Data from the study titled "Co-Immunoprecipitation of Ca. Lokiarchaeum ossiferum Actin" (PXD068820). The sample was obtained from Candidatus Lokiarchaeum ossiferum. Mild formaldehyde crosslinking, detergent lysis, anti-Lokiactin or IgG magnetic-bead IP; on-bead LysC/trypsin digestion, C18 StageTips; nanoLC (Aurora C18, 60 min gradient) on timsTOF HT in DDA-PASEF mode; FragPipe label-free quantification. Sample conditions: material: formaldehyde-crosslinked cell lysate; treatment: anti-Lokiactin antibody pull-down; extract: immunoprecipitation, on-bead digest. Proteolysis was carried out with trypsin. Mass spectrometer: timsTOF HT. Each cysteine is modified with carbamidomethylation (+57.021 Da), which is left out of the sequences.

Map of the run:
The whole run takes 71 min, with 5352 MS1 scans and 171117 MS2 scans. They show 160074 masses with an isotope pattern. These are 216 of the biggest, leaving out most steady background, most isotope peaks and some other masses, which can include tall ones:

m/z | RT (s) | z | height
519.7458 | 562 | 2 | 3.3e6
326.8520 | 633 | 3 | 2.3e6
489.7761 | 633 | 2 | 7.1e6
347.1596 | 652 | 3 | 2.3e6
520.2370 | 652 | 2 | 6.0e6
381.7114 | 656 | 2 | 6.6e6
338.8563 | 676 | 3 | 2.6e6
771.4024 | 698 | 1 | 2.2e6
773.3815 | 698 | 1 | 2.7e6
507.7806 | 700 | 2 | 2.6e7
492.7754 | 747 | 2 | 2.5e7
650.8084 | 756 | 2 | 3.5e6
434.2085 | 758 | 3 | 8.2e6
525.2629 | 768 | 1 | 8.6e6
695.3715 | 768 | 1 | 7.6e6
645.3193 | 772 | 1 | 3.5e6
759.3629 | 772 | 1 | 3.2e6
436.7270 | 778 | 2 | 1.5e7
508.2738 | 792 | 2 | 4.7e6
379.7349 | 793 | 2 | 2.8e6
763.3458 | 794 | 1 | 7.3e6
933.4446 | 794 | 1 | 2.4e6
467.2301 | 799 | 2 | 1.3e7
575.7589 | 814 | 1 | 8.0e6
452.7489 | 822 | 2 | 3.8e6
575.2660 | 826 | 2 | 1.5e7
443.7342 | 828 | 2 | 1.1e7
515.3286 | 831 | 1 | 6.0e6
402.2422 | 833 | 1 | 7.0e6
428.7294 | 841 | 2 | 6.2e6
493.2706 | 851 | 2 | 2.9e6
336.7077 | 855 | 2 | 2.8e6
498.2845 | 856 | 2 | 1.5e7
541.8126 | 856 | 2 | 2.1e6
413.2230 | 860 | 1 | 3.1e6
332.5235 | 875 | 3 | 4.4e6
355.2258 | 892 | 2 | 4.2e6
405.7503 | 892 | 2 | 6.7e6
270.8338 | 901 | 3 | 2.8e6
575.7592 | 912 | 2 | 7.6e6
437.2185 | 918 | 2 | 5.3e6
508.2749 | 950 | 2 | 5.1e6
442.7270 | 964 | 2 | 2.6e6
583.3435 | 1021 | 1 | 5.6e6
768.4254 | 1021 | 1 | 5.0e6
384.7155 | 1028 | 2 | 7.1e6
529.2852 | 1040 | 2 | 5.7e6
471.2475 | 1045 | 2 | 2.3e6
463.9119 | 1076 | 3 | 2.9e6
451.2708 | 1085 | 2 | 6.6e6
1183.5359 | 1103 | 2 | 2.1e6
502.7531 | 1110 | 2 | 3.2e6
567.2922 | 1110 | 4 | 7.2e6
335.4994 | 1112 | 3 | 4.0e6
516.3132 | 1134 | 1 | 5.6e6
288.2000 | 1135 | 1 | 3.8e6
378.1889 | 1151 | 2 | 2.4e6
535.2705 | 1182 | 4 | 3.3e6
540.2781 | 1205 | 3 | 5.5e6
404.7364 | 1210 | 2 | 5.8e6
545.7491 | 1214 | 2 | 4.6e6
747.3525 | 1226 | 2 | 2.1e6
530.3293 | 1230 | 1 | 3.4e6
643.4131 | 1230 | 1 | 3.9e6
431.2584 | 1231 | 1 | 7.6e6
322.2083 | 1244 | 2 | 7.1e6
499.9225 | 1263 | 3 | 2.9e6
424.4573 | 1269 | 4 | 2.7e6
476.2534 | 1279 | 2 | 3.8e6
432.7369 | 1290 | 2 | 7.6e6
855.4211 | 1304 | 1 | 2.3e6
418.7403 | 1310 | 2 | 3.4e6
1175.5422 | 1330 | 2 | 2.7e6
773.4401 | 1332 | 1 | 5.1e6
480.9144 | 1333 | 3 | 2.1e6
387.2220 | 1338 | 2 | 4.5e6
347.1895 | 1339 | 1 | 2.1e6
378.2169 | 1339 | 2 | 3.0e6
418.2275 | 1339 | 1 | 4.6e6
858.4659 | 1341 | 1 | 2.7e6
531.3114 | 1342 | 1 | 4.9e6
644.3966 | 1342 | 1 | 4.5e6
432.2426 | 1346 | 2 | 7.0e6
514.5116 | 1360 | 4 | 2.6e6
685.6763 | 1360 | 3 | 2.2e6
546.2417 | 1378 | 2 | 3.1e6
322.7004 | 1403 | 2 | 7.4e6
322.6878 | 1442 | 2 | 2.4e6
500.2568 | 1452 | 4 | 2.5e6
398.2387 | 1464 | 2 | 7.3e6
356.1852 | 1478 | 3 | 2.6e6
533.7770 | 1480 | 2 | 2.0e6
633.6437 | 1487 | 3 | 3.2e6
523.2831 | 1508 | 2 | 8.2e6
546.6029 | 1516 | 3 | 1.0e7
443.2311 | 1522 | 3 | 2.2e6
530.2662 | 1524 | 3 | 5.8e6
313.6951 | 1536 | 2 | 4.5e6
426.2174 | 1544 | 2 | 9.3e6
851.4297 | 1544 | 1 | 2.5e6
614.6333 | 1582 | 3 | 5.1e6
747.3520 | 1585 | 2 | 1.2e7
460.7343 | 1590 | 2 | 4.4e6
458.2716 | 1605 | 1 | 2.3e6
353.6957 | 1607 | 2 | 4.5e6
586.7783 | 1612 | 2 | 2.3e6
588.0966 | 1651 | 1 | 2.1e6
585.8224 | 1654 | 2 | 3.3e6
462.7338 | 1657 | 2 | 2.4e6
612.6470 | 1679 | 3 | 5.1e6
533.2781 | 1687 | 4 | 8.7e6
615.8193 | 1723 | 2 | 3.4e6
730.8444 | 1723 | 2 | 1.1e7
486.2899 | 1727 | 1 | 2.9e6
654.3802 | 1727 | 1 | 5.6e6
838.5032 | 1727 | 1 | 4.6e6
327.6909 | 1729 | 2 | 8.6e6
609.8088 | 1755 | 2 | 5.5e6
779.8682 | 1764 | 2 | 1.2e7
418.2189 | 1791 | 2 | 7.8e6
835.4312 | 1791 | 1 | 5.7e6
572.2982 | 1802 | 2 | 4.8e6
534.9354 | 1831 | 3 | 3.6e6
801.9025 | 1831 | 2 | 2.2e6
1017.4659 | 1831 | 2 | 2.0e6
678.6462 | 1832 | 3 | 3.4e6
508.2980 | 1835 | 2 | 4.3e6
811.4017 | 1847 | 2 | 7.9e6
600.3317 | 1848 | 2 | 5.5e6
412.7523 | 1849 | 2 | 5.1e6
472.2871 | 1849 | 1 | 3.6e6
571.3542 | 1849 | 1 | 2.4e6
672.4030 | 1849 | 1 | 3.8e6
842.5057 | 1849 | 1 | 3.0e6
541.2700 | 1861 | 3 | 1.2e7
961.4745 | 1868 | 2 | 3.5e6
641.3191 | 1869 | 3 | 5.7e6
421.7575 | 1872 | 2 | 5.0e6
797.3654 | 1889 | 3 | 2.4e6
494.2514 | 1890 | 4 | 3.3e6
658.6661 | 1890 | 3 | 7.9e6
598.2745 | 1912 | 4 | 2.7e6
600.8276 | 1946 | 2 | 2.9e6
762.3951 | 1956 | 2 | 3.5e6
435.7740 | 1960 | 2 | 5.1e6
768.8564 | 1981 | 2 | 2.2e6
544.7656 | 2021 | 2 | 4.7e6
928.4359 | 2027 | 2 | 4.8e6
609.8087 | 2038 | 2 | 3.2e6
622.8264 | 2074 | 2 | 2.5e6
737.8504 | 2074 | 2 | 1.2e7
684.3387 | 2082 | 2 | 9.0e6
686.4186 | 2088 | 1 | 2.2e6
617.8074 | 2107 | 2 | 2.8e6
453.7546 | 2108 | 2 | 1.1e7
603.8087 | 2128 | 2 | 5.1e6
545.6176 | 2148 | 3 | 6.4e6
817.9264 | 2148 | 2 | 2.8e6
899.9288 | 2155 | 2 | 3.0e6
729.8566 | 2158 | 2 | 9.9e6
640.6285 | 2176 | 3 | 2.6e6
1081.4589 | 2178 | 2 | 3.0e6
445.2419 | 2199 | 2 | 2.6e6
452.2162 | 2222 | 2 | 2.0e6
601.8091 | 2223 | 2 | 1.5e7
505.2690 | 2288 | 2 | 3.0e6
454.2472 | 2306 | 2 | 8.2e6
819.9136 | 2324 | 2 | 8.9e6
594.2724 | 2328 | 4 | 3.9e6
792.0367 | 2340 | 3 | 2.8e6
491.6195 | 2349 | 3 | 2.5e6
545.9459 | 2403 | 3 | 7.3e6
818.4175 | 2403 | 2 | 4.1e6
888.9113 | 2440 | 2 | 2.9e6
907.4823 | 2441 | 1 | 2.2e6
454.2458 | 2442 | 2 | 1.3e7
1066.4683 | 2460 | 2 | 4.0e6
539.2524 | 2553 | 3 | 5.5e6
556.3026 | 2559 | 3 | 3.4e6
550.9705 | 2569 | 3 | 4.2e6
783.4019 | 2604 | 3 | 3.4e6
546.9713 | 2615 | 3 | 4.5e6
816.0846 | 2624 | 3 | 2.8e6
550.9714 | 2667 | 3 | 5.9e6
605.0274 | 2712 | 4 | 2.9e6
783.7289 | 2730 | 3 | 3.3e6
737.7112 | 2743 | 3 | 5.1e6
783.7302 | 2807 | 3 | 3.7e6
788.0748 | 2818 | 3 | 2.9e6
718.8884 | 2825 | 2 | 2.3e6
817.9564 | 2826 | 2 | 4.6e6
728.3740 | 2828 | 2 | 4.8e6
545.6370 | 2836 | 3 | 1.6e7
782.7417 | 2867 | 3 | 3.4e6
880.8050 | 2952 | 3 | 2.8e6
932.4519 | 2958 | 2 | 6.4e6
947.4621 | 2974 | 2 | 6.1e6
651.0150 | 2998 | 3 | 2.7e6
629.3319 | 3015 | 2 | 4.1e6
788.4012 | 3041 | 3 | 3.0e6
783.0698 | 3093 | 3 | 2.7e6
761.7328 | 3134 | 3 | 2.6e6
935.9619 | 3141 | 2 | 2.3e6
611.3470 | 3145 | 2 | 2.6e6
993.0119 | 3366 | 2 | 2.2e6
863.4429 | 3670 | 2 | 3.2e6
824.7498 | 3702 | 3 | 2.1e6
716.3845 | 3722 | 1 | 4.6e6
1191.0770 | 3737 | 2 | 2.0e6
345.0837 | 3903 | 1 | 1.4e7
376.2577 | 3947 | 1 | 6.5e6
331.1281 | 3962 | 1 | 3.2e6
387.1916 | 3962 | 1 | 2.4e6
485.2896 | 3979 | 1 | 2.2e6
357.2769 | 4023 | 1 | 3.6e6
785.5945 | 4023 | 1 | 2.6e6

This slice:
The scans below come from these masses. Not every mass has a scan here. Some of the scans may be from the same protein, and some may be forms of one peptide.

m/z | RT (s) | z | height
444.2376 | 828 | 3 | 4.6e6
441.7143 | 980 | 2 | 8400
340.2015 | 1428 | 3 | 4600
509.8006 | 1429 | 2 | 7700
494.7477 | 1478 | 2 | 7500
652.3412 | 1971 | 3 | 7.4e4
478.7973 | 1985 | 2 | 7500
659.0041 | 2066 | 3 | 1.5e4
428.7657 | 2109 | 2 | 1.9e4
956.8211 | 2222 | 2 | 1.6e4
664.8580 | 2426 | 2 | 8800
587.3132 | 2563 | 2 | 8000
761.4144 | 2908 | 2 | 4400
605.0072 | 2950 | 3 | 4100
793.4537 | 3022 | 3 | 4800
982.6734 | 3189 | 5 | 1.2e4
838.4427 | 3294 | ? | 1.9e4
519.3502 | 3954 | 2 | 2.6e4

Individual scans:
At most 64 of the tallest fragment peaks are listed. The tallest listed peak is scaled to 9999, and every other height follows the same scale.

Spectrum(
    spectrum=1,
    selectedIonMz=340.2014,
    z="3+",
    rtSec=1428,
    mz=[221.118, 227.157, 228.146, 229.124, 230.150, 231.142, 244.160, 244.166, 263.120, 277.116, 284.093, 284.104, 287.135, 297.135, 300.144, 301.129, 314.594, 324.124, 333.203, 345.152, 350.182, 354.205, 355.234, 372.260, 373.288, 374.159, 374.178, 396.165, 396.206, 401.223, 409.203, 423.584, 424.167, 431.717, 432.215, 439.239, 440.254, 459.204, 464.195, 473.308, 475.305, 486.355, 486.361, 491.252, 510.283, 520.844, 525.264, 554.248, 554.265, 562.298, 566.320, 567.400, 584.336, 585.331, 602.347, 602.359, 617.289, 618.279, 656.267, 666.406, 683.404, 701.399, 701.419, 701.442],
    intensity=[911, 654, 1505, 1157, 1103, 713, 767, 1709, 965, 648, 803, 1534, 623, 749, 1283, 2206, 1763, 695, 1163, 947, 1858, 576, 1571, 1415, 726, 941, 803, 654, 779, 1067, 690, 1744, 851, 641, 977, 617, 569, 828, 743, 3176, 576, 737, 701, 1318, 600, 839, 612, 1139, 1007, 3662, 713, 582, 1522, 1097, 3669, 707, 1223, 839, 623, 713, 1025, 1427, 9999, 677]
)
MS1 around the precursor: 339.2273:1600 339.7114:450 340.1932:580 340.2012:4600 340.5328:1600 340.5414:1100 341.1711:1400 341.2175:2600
Top hit: FAVVETKPK
ID confidence: very strong
Source protein: VCP-like ATPase (NEF87_005018, A0ABY6HYW3)
Identified fragments:
| m/z | ion |
|---|---|
| 244.166 | y2 |
| 355.234 | y3-NH3 |
| 372.260 | y3 |
| 473.308 | y4 |
| 584.336 | y5-H2O |
| 602.347 | y5 |
| 683.404 | y6-H2O |
| 701.419 | y6 |

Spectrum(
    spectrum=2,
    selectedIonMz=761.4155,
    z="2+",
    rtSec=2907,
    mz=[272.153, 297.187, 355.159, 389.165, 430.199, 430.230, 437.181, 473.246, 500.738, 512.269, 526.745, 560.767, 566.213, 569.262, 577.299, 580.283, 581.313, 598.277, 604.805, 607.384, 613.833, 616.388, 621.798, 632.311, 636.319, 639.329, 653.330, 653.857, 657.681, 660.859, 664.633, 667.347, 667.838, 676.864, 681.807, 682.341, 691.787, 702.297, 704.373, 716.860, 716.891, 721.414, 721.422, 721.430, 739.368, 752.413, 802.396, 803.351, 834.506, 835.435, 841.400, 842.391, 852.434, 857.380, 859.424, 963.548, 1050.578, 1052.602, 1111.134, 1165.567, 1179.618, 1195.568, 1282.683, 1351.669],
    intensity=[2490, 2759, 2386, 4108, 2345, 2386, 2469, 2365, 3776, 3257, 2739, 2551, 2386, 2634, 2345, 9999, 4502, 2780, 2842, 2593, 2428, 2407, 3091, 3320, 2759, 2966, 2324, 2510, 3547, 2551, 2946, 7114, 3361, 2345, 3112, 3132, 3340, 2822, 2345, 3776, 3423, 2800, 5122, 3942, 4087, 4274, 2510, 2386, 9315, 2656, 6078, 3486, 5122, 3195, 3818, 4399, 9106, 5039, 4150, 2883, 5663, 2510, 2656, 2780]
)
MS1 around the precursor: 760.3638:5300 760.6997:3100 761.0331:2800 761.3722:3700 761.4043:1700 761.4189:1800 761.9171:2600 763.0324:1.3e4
Top hit: AVATESEINFLTVK
ID confidence: strong
Source protein: VCP-like ATPase (NEF87_005018, A0ABY6HYW3)
Identified fragments:
| m/z | ion |
|---|---|
| 389.165 | internal-ATES |
| 581.313 | y10-H2O^2 |
| 607.384 | y5 |
| 667.347 | y12-H2O^2 |
| 667.838 | y12-NH3^2 |
| 716.891 | y13-H2O^2 |
| 721.422 | y6 |
| 834.506 | y7 |
| 963.548 | y8 |
| 1050.578 | y9 |
| 1179.618 | y10 |

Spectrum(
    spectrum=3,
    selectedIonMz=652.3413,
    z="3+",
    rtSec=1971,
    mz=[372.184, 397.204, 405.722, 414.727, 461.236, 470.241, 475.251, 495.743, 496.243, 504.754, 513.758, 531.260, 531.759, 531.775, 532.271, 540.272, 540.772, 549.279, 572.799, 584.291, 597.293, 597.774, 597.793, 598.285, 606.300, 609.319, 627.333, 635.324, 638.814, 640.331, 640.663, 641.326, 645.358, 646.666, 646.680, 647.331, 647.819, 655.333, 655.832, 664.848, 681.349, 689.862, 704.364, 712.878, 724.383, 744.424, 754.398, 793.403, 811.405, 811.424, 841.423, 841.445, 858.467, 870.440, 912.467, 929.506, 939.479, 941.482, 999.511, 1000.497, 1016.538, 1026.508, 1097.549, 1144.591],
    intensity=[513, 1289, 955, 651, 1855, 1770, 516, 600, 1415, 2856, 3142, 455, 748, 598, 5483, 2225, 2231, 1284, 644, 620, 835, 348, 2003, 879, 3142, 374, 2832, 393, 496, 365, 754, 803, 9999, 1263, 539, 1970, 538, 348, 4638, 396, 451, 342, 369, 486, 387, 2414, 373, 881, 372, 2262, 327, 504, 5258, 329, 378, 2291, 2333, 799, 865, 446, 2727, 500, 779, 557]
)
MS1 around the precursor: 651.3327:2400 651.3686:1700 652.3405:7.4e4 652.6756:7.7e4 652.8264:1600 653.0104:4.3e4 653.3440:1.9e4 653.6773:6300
Top hit: unidentified

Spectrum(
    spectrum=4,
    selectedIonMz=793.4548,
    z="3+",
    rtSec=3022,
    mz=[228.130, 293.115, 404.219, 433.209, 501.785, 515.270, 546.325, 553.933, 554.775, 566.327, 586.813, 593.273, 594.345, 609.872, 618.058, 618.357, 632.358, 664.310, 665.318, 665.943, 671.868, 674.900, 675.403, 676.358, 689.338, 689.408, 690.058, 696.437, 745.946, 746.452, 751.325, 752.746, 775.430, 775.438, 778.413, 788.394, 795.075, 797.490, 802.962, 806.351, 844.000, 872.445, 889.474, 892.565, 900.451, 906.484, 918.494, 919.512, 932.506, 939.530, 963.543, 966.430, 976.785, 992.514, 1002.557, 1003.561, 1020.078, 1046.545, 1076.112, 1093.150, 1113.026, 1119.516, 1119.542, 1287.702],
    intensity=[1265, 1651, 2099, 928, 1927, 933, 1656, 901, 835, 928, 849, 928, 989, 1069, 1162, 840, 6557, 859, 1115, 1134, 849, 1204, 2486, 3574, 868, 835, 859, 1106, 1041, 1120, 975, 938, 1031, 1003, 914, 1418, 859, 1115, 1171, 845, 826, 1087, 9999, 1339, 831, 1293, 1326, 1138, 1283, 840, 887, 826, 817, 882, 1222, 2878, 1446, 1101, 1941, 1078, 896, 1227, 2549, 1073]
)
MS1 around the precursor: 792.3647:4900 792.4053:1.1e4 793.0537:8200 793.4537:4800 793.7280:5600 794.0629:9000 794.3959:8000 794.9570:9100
Top hit: LNLLNKPVQAGDIINVSGSNLAK
ID confidence: strong
Source protein: VCP-like ATPase (NEF87_005018, A0ABY6HYW3)
Identified fragments:
| m/z | ion |
|---|---|
| 228.130 | b2 |
| 501.785 | y10^2 |
| 546.325 | b10^2 |
| 566.327 | b11-NH3^2 |
| 632.358 | b12^2 |
| 676.358 | y7 |
| 696.437 | b6 |
| 775.430 | y8 |
| 872.445 | y9-NH3 |
| 889.474 | y9 |
| 892.565 | b8 |
| 1002.557 | y10 |
| 1076.112 | y21^2 |
| 1287.702 | y13 |

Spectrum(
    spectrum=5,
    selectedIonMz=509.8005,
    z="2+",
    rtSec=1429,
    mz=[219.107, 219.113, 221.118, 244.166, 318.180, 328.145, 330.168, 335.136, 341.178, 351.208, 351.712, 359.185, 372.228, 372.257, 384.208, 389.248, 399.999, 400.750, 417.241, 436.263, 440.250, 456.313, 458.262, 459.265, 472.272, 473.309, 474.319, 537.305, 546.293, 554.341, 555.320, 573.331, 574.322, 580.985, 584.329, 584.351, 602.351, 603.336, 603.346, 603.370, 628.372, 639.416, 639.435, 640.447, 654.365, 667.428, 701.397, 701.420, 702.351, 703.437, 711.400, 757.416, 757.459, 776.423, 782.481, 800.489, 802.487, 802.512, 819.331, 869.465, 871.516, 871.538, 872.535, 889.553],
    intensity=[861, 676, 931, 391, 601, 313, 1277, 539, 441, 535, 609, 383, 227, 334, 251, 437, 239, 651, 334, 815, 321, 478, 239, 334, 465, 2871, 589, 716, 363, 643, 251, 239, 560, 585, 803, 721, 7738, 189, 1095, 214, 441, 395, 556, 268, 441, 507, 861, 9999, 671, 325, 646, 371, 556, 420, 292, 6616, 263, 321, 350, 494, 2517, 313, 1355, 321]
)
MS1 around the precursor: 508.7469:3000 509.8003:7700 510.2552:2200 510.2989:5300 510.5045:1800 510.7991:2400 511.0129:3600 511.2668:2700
Same neutral mass as scan 1, at another charge and at about the same time. The peaks in common include scan 1's y2, y3, y4, y5 and y6.
Top hit: FAVVETKPK
ID confidence: very strong
Source protein: VCP-like ATPase (NEF87_005018, A0ABY6HYW3)
Identified fragments:
| m/z | ion |
|---|---|
| 219.113 | b2 |
| 244.166 | y2 |
| 318.180 | b3 |
| 330.168 | internal-VET |
| 351.208 | y6^2 |
| 372.257 | y3 |
| 400.750 | y7^2 |
| 436.263 | y8^2 |
| 458.262 | internal-VETK |
| 473.309 | y4 |
| 546.293 | b5 |
| 602.351 | y5 |
| 701.420 | y6 |
| 757.416 | b7-H2O |
| 782.481 | y7-H2O |
| 800.489 | y7 |
| 871.516 | y8 |

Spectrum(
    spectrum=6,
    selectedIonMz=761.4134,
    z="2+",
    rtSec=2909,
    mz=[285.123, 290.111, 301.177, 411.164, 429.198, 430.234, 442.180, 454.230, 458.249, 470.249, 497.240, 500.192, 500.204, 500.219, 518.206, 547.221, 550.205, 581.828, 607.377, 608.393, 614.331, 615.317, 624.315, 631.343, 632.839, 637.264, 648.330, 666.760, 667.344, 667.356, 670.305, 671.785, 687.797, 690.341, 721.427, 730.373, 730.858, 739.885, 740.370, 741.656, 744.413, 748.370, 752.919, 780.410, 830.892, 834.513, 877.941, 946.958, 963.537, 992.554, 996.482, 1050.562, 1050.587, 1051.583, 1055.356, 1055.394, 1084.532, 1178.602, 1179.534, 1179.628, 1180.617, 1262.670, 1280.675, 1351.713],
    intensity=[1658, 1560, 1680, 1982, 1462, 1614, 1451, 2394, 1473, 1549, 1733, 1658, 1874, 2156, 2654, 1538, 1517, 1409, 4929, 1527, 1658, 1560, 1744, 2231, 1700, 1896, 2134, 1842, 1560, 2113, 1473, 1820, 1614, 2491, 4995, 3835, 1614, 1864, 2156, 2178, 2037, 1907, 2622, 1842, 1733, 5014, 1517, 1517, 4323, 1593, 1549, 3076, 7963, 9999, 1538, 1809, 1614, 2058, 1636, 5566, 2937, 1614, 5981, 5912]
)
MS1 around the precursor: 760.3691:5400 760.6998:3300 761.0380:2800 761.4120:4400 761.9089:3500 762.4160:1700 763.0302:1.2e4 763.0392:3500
Same precursor as scan 2 and at about the same time. The peaks in common include scan 2's y5, y6, y7, y9 and y10.
Top hit: AVATESEINFLTVK
ID confidence: very strong
Source protein: VCP-like ATPase (NEF87_005018, A0ABY6HYW3)
Identified fragments:
| m/z | ion |
|---|---|
| 454.230 | b5-H2O |
| 607.377 | y5 |
| 667.356 | y12-H2O^2 |
| 670.305 | b7-H2O |
| 721.427 | y6 |
| 834.513 | y7 |
| 1050.587 | y9 |
| 1051.583 | y9 iso1 |
| 1179.628 | y10 |
| 1262.670 | y11-H2O |
| 1280.675 | y11 |
| 1351.713 | y12 |

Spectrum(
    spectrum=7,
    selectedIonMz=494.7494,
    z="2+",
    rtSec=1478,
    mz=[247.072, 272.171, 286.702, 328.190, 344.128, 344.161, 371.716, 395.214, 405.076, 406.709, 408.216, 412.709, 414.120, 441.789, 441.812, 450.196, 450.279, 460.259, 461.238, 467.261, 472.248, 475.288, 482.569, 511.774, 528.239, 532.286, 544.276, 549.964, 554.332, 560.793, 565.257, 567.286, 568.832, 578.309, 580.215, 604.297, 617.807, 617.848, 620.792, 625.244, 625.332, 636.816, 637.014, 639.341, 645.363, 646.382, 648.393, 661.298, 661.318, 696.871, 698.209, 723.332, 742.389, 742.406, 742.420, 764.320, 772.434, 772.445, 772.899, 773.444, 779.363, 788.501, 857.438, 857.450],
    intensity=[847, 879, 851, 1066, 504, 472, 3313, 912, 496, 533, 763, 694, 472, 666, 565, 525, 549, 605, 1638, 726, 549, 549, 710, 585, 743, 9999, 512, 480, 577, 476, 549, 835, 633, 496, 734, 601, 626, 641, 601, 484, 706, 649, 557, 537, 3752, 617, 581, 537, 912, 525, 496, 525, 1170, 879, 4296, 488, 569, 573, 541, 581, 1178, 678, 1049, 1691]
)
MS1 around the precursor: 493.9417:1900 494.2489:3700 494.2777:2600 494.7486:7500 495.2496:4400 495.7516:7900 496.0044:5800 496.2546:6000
Top hit: DMPLAENAK
ID confidence: weak
Source protein: VCP-like ATPase (NEF87_005018, A0ABY6HYW3), if the peptide is right
Identified fragments:
| m/z | ion |
|---|---|
| 247.072 | b2 |
| 344.128 | b3 |
| 461.238 | y4 |
| 528.239 | b5 |
| 645.363 | y6 |
| 742.406 | y7 |

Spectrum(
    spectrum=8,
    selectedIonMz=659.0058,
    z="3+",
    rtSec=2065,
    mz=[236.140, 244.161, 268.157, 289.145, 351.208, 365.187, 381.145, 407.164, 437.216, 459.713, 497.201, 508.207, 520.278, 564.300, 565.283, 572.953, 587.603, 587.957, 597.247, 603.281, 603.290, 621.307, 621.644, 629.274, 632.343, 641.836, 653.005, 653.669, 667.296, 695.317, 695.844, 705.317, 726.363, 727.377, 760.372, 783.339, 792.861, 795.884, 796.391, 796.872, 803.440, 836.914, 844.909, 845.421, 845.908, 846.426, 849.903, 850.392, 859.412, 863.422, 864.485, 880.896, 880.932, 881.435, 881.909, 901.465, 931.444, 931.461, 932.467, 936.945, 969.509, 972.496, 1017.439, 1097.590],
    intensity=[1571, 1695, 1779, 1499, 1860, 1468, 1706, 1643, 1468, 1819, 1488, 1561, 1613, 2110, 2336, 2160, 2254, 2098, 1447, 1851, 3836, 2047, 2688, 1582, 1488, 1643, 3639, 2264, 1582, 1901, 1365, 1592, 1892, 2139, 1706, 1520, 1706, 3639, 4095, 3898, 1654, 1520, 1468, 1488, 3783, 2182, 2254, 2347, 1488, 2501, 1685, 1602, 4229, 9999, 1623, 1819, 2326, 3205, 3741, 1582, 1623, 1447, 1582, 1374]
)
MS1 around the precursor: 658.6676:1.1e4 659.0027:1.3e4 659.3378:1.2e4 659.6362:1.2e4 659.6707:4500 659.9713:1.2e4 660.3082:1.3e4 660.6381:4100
Top hit: ITAVAEHNLYHSYSELK
ID confidence: very strong
Source protein: tRNA-guanine(15) transglycosylase (NEF87_002806, A0ABY6HSY1)
Identified fragments:
| m/z | ion |
|---|---|
| 437.216 | internal-VAEH |
| 621.307 | y16^3 |
| 621.644 | y16^3 iso1 |
| 653.005 | precursor-H2O^3 |
| 695.844 | y11^2 |
| 726.363 | y6 |
| 760.372 | y12^2 |
| 795.884 | y13^2 |
| 796.391 | y13^2 iso1 |
| 836.914 | y14-NH3^2 |
| 845.421 | y14^2 |
| 849.903 | b15-NH3^2 |
| 863.422 | y7 |
| 880.932 | y15^2 |
| 931.461 | y16^2 |
| 932.467 | b9-NH3 |

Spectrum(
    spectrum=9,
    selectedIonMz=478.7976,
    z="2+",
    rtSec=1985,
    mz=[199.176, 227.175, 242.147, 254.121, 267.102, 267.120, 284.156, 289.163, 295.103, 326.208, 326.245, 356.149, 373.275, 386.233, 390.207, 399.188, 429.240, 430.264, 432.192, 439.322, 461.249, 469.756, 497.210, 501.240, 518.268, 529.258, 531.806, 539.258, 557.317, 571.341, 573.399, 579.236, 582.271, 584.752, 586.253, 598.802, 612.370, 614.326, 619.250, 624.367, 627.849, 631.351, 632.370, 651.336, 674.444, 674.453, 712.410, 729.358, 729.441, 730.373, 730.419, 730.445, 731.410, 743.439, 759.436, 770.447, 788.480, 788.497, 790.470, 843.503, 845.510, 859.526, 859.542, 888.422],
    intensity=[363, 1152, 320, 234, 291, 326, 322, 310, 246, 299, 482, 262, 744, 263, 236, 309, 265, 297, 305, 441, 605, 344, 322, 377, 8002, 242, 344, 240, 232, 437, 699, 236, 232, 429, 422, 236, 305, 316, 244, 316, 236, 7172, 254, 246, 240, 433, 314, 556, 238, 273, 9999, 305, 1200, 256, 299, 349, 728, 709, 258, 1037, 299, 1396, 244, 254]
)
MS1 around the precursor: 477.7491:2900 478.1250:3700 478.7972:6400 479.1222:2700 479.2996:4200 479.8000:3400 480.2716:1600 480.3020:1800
Top hit: IIVIGATNR
ID confidence: very strong
Source protein: VCP-like ATPase (NEF87_005018, A0ABY6HYW3)
Identified fragments:
| m/z | ion |
|---|---|
| 227.175 | b2 |
| 242.147 | internal-IGA |
| 289.163 | y2 |
| 326.245 | b3 |
| 390.207 | y3 |
| 439.322 | b4 |
| 461.249 | y4 |
| 501.240 | y5-NH3 |
| 518.268 | y5 |
| 614.326 | y6-NH3 |
| 631.351 | y6 |
| 712.410 | y7-H2O |
| 730.419 | y7 |
| 843.503 | y8 |

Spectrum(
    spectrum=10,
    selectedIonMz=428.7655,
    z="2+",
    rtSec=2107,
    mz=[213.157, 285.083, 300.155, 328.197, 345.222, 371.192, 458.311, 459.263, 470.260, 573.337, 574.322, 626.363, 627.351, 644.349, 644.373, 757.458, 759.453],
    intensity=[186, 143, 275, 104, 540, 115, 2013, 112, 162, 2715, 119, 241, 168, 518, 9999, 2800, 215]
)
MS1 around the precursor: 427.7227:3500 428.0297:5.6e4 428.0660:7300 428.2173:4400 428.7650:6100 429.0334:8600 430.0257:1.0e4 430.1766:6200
Top hit: VIANSKPK
ID confidence: strong
Source protein: tryptophan synthase (NEF87_002846, A0ABY6HVE1)
Identified fragments:
| m/z | ion |
|---|---|
| 213.157 | b2 |
| 573.337 | y5 |
| 626.363 | y6-H2O |
| 627.351 | y6-NH3 |
| 644.373 | y6 |
| 757.458 | y7 |

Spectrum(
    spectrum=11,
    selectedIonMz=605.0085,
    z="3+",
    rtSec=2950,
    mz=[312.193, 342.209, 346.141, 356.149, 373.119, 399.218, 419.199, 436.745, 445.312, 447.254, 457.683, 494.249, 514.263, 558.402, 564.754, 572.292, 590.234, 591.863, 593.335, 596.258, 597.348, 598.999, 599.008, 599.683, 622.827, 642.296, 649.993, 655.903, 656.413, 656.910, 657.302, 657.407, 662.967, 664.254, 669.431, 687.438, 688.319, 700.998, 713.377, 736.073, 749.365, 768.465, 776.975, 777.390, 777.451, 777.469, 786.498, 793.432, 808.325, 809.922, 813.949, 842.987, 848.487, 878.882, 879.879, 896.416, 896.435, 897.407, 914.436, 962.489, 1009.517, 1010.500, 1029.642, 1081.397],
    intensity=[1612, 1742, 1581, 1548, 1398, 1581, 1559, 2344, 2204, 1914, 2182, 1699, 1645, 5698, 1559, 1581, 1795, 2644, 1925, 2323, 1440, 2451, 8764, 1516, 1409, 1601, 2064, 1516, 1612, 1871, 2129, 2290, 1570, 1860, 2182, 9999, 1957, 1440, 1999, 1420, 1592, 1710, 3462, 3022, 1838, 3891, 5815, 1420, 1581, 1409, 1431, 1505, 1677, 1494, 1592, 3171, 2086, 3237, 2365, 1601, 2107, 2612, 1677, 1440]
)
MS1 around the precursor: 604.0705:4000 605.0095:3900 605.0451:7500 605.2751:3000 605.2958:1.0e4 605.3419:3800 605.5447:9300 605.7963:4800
Top hit: EMELKPGEIVEIIGKK
ID confidence: very strong
Source protein: VCP-like ATPase (NEF87_005018, A0ABY6HYW3)
Identified fragments:
| m/z | ion |
|---|---|
| 445.312 | y4 |
| 514.263 | b9^2 |
| 558.402 | y5 |
| 591.863 | y11^2 |
| 599.008 | precursor-H2O^3 |
| 655.903 | y12^2 |
| 669.431 | y6-H2O |
| 687.438 | y6 |
| 768.465 | y14-NH3^2 |
| 776.975 | y14^2 |
| 786.498 | y7 |
| 896.416 | b8-H2O |
| 897.407 | b8-NH3 |
| 914.436 | b8 |
| 1009.517 | b9-H2O |
| 1010.500 | b9-NH3 |

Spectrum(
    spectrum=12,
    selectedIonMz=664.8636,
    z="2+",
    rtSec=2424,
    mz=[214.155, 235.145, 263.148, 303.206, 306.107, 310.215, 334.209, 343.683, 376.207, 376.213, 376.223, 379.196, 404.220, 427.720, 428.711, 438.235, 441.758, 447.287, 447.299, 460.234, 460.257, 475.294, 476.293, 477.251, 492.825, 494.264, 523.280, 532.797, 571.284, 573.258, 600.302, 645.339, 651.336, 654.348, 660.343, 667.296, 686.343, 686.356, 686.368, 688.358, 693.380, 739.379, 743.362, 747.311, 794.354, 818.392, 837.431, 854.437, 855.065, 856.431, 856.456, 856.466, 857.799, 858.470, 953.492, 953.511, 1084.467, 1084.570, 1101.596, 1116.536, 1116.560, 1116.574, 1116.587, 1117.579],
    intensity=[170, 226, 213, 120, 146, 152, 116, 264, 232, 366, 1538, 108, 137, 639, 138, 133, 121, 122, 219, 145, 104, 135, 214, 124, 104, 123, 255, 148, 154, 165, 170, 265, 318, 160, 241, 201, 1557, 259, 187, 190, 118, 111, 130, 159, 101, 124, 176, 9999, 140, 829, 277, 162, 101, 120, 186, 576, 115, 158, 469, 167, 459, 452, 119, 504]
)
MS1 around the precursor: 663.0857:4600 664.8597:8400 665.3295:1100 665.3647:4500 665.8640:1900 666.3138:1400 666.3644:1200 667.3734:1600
Top hit: LVYVPAPEVEGR
ID confidence: very strong
Source protein: VCP-like ATPase (NEF87_005018, A0ABY6HYW3)
Identified fragments:
| m/z | ion |
|---|---|
| 343.683 | y6^2 |
| 376.223 | b3 |
| 379.196 | y7^2 |
| 427.720 | y8^2 |
| 447.299 | a4 |
| 460.257 | y4 |
| 475.294 | b4 |
| 477.251 | y9^2 |
| 494.264 | internal-PAPEV |
| 571.284 | y5-H2O |
| 686.343 | y6 |
| 739.379 | y7-H2O |
| 854.437 | y8 |
| 953.511 | y9 |
| 1116.574 | y10 |
| 1117.579 | y10 iso1 |

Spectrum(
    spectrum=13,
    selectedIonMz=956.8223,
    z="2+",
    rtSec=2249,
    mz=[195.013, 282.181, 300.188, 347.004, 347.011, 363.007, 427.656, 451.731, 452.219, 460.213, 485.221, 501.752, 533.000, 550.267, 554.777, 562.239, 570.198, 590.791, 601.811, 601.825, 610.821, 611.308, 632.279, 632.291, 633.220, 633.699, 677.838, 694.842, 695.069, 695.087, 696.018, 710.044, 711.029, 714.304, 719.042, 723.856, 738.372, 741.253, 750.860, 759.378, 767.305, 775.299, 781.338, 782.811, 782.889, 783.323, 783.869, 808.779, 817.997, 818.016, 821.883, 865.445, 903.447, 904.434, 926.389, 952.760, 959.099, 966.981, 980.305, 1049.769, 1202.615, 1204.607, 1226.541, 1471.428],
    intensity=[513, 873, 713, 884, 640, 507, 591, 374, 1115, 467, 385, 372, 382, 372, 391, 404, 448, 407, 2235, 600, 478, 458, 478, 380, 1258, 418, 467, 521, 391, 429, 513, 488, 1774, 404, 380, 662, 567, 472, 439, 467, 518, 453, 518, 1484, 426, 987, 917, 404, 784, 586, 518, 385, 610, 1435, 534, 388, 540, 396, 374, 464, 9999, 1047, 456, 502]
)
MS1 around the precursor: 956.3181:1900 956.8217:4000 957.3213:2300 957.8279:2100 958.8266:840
Top hit: no peptide assigned

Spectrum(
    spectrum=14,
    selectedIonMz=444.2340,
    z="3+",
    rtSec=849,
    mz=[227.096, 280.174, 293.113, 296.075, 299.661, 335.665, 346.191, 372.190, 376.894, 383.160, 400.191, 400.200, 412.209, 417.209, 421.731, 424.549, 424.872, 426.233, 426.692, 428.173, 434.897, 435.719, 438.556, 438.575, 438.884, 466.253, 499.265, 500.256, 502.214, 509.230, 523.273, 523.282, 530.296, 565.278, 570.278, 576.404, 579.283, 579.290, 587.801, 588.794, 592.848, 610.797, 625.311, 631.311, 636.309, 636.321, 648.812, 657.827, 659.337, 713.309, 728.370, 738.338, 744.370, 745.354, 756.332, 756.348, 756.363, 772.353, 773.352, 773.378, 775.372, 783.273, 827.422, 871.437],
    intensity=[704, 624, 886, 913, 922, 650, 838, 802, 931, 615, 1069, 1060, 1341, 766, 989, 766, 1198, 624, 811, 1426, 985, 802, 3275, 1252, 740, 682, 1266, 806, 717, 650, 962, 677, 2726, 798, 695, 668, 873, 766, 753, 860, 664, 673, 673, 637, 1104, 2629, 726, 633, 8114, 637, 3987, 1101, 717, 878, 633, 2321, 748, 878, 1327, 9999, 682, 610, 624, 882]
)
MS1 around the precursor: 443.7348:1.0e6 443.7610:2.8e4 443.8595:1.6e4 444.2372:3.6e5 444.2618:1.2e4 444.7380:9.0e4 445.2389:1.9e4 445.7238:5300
Top hit: RENVSGEVERR
ID confidence: very strong
Source protein: VCP-like ATPase (NEF87_005018, A0ABY6HYW3)
Identified fragments:
| m/z | ion |
|---|---|
| 280.174 | y4^2 |
| 383.160 | b3-NH3 |
| 400.191 | b3 |
| 438.556 | precursor-NH3^3 |
| 466.253 | y8^2 |
| 499.265 | b4 |
| 523.273 | y9^2 |
| 570.278 | b10-NH3^2 |
| 579.283 | y10-NH3^2 |
| 587.801 | y10^2 |
| 625.311 | b6-H2O |
| 728.370 | y6-NH3 |
| 744.370 | a7 |
| 772.353 | b7 |
| 871.437 | b8 |

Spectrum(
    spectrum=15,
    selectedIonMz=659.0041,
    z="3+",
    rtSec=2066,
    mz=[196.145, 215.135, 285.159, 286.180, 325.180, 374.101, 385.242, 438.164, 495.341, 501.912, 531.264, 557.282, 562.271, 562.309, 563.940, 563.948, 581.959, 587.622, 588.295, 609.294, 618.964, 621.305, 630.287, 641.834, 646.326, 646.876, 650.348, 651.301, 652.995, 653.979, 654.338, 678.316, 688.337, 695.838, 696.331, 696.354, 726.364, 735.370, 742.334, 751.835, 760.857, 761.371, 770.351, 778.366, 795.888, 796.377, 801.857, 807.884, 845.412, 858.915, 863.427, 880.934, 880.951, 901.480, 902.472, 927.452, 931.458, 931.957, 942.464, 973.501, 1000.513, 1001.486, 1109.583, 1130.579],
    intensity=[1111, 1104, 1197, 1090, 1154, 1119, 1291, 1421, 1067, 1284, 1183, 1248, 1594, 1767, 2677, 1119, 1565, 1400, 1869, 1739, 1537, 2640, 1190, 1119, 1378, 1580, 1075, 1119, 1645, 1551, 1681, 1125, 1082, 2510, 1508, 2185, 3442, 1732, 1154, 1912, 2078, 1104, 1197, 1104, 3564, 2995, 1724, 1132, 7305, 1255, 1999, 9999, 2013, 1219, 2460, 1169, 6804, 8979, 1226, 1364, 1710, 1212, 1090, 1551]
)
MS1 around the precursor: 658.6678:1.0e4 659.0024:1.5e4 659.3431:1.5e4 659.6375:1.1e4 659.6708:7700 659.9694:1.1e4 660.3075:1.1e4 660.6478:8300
The same precursor as scan 8 and at about the same time. Shared peaks include that scan's y6, y7, y11^2, y13^2, y14^2, y15^2, y16^2 and y16^3.
Top hit: ITAVAEHNLYHSYSELK
ID confidence: strong
Source protein: tRNA-guanine(15) transglycosylase (NEF87_002806, A0ABY6HSY1)
Identified fragments:
| m/z | ion |
|---|---|
| 215.135 | b2 |
| 286.180 | b3 |
| 385.242 | b4 |
| 563.948 | y14^3 |
| 587.622 | y15^3 |
| 621.305 | y16^3 |
| 652.995 | precursor-H2O^3 |
| 695.838 | y11^2 |
| 726.364 | y6 |
| 751.835 | y12-NH3^2 |
| 795.888 | y13^2 |
| 845.412 | y14^2 |
| 863.427 | y7 |
| 880.934 | y15^2 |
| 931.458 | y16^2 |
| 931.957 | y16^2 iso1 |

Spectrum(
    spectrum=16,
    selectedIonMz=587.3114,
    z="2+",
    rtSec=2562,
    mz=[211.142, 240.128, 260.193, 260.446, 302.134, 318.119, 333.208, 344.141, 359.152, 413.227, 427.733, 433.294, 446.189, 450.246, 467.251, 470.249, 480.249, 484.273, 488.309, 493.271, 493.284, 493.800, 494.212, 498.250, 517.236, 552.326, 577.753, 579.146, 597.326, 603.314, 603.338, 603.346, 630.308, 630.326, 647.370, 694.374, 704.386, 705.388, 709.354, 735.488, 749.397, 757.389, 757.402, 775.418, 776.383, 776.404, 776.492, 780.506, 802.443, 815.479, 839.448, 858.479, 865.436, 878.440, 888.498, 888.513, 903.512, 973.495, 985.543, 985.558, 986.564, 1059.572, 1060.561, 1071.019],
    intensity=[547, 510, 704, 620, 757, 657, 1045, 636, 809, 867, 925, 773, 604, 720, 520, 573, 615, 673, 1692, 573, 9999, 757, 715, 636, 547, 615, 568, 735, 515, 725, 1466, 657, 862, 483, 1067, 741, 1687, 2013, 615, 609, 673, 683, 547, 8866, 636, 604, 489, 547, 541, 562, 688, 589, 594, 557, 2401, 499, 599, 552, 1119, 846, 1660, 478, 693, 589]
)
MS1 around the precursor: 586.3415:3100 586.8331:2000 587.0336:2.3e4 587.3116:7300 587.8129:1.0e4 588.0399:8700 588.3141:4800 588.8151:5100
Top hit: GMPLATDVELK
ID confidence: very strong
Source protein: VCP-like ATPase (NEF87_005018, A0ABY6HYW3)
Identified fragments:
| m/z | ion |
|---|---|
| 260.193 | y2 |
| 470.249 | b5 |
| 484.273 | y9-H2O^2 |
| 488.309 | y4 |
| 493.284 | y9^2 |
| 597.326 | internal-PLATDV |
| 603.338 | y5 |
| 704.386 | y6 |
| 757.402 | y7-H2O |
| 775.418 | y7 |
| 888.498 | y8 |
| 985.558 | y9 |

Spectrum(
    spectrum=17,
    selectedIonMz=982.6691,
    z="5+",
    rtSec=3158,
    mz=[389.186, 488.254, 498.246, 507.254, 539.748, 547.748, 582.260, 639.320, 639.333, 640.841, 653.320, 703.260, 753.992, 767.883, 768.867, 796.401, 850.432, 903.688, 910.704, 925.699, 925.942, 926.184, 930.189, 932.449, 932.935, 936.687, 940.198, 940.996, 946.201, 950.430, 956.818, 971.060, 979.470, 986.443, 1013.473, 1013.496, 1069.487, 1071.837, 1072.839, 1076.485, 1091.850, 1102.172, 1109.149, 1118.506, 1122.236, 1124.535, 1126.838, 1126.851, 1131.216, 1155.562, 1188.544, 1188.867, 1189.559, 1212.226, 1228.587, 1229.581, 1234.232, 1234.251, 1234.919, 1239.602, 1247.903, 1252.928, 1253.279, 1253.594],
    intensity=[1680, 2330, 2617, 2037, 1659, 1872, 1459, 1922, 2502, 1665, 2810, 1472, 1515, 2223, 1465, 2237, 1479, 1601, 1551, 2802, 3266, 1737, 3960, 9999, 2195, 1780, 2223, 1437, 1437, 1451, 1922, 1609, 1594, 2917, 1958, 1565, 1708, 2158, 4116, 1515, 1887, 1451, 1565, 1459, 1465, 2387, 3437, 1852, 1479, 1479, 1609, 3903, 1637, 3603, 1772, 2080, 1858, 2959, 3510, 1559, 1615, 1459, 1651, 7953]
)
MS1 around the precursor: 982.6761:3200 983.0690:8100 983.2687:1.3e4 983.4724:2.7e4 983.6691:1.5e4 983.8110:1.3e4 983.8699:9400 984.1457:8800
Top hit: none found

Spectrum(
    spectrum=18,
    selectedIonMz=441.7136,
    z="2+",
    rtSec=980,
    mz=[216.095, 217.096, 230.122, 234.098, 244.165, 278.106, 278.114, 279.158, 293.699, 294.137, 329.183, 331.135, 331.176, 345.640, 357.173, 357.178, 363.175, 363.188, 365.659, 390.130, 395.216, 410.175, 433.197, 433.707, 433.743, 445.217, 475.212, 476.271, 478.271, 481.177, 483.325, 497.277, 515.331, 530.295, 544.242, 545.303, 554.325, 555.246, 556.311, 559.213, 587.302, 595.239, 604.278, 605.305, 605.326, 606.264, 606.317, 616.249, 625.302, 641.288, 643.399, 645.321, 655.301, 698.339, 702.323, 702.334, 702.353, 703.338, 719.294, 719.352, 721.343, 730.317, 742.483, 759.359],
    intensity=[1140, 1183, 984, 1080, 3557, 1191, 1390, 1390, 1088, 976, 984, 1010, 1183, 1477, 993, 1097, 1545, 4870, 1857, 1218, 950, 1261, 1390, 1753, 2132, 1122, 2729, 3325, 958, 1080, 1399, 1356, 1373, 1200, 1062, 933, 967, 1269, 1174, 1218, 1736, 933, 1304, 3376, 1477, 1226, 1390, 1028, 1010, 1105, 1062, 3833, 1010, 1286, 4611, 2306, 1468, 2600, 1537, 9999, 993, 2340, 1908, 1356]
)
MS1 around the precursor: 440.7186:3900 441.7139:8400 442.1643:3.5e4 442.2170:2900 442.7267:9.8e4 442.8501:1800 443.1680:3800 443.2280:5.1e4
Top hit: YNEISEK
ID confidence: weak
Source protein: VCP-like ATPase (NEF87_005018, A0ABY6HYW3), if the peptide is right
Identified fragments:
| m/z | ion |
|---|---|
| 230.122 | y4-NH3^2 |
| 278.114 | b2 |
| 357.178 | internal-NEI |
| 363.188 | y3 |
| 390.130 | b3-NH3 |
| 433.197 | precursor-NH3^2 |
| 476.271 | y4 |
| 587.302 | y5-H2O |
| 605.305 | y5 |
| 702.334 | y6-NH3 |
| 719.294 | b6-NH3 |
| 719.352 | y6 |

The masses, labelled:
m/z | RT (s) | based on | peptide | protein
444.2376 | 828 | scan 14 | RENVSGEVERR | VCP-like ATPase (A0ABY6HYW3)
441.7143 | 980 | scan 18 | YNEISEK (uncertain) | VCP-like ATPase (A0ABY6HYW3), if the peptide is right
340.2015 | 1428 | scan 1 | FAVVETKPK | VCP-like ATPase (A0ABY6HYW3)
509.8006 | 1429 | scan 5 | FAVVETKPK | VCP-like ATPase (A0ABY6HYW3)
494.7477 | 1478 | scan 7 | DMPLAENAK (uncertain) | VCP-like ATPase (A0ABY6HYW3), if the peptide is right
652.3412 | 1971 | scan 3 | unassigned | -
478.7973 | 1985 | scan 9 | IIVIGATNR | VCP-like ATPase (A0ABY6HYW3)
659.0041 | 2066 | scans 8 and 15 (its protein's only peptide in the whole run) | ITAVAEHNLYHSYSELK | tRNA-guanine(15) transglycosylase (A0ABY6HSY1) (rests on one peptide)
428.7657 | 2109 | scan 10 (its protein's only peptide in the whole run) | VIANSKPK | tryptophan synthase (A0ABY6HVE1) (rests on one peptide)
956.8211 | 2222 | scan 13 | unassigned | -
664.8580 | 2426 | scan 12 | LVYVPAPEVEGR | VCP-like ATPase (A0ABY6HYW3)
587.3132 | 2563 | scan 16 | GMPLATDVELK | VCP-like ATPase (A0ABY6HYW3)
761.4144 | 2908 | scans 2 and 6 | AVATESEINFLTVK | VCP-like ATPase (A0ABY6HYW3)
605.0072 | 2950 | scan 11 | EMELKPGEIVEIIGKK | VCP-like ATPase (A0ABY6HYW3)
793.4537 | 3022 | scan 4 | LNLLNKPVQAGDIINVSGSNLAK | VCP-like ATPase (A0ABY6HYW3)
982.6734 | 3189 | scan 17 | unassigned | -
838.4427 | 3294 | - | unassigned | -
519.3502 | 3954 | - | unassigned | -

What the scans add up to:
- Scans 1, 2, 4, 5, 6, 9, 11, 12, 14 and 16: 8 peptides of VCP-like ATPase (NEF87_005018, A0ABY6HYW3). These scans cover residues 37-52, 120-142, 172-180, 319-329, 347-355, 393-403, 535-548 and 649-660 of its 767 residues. Scans 7 and 18 may belong here too.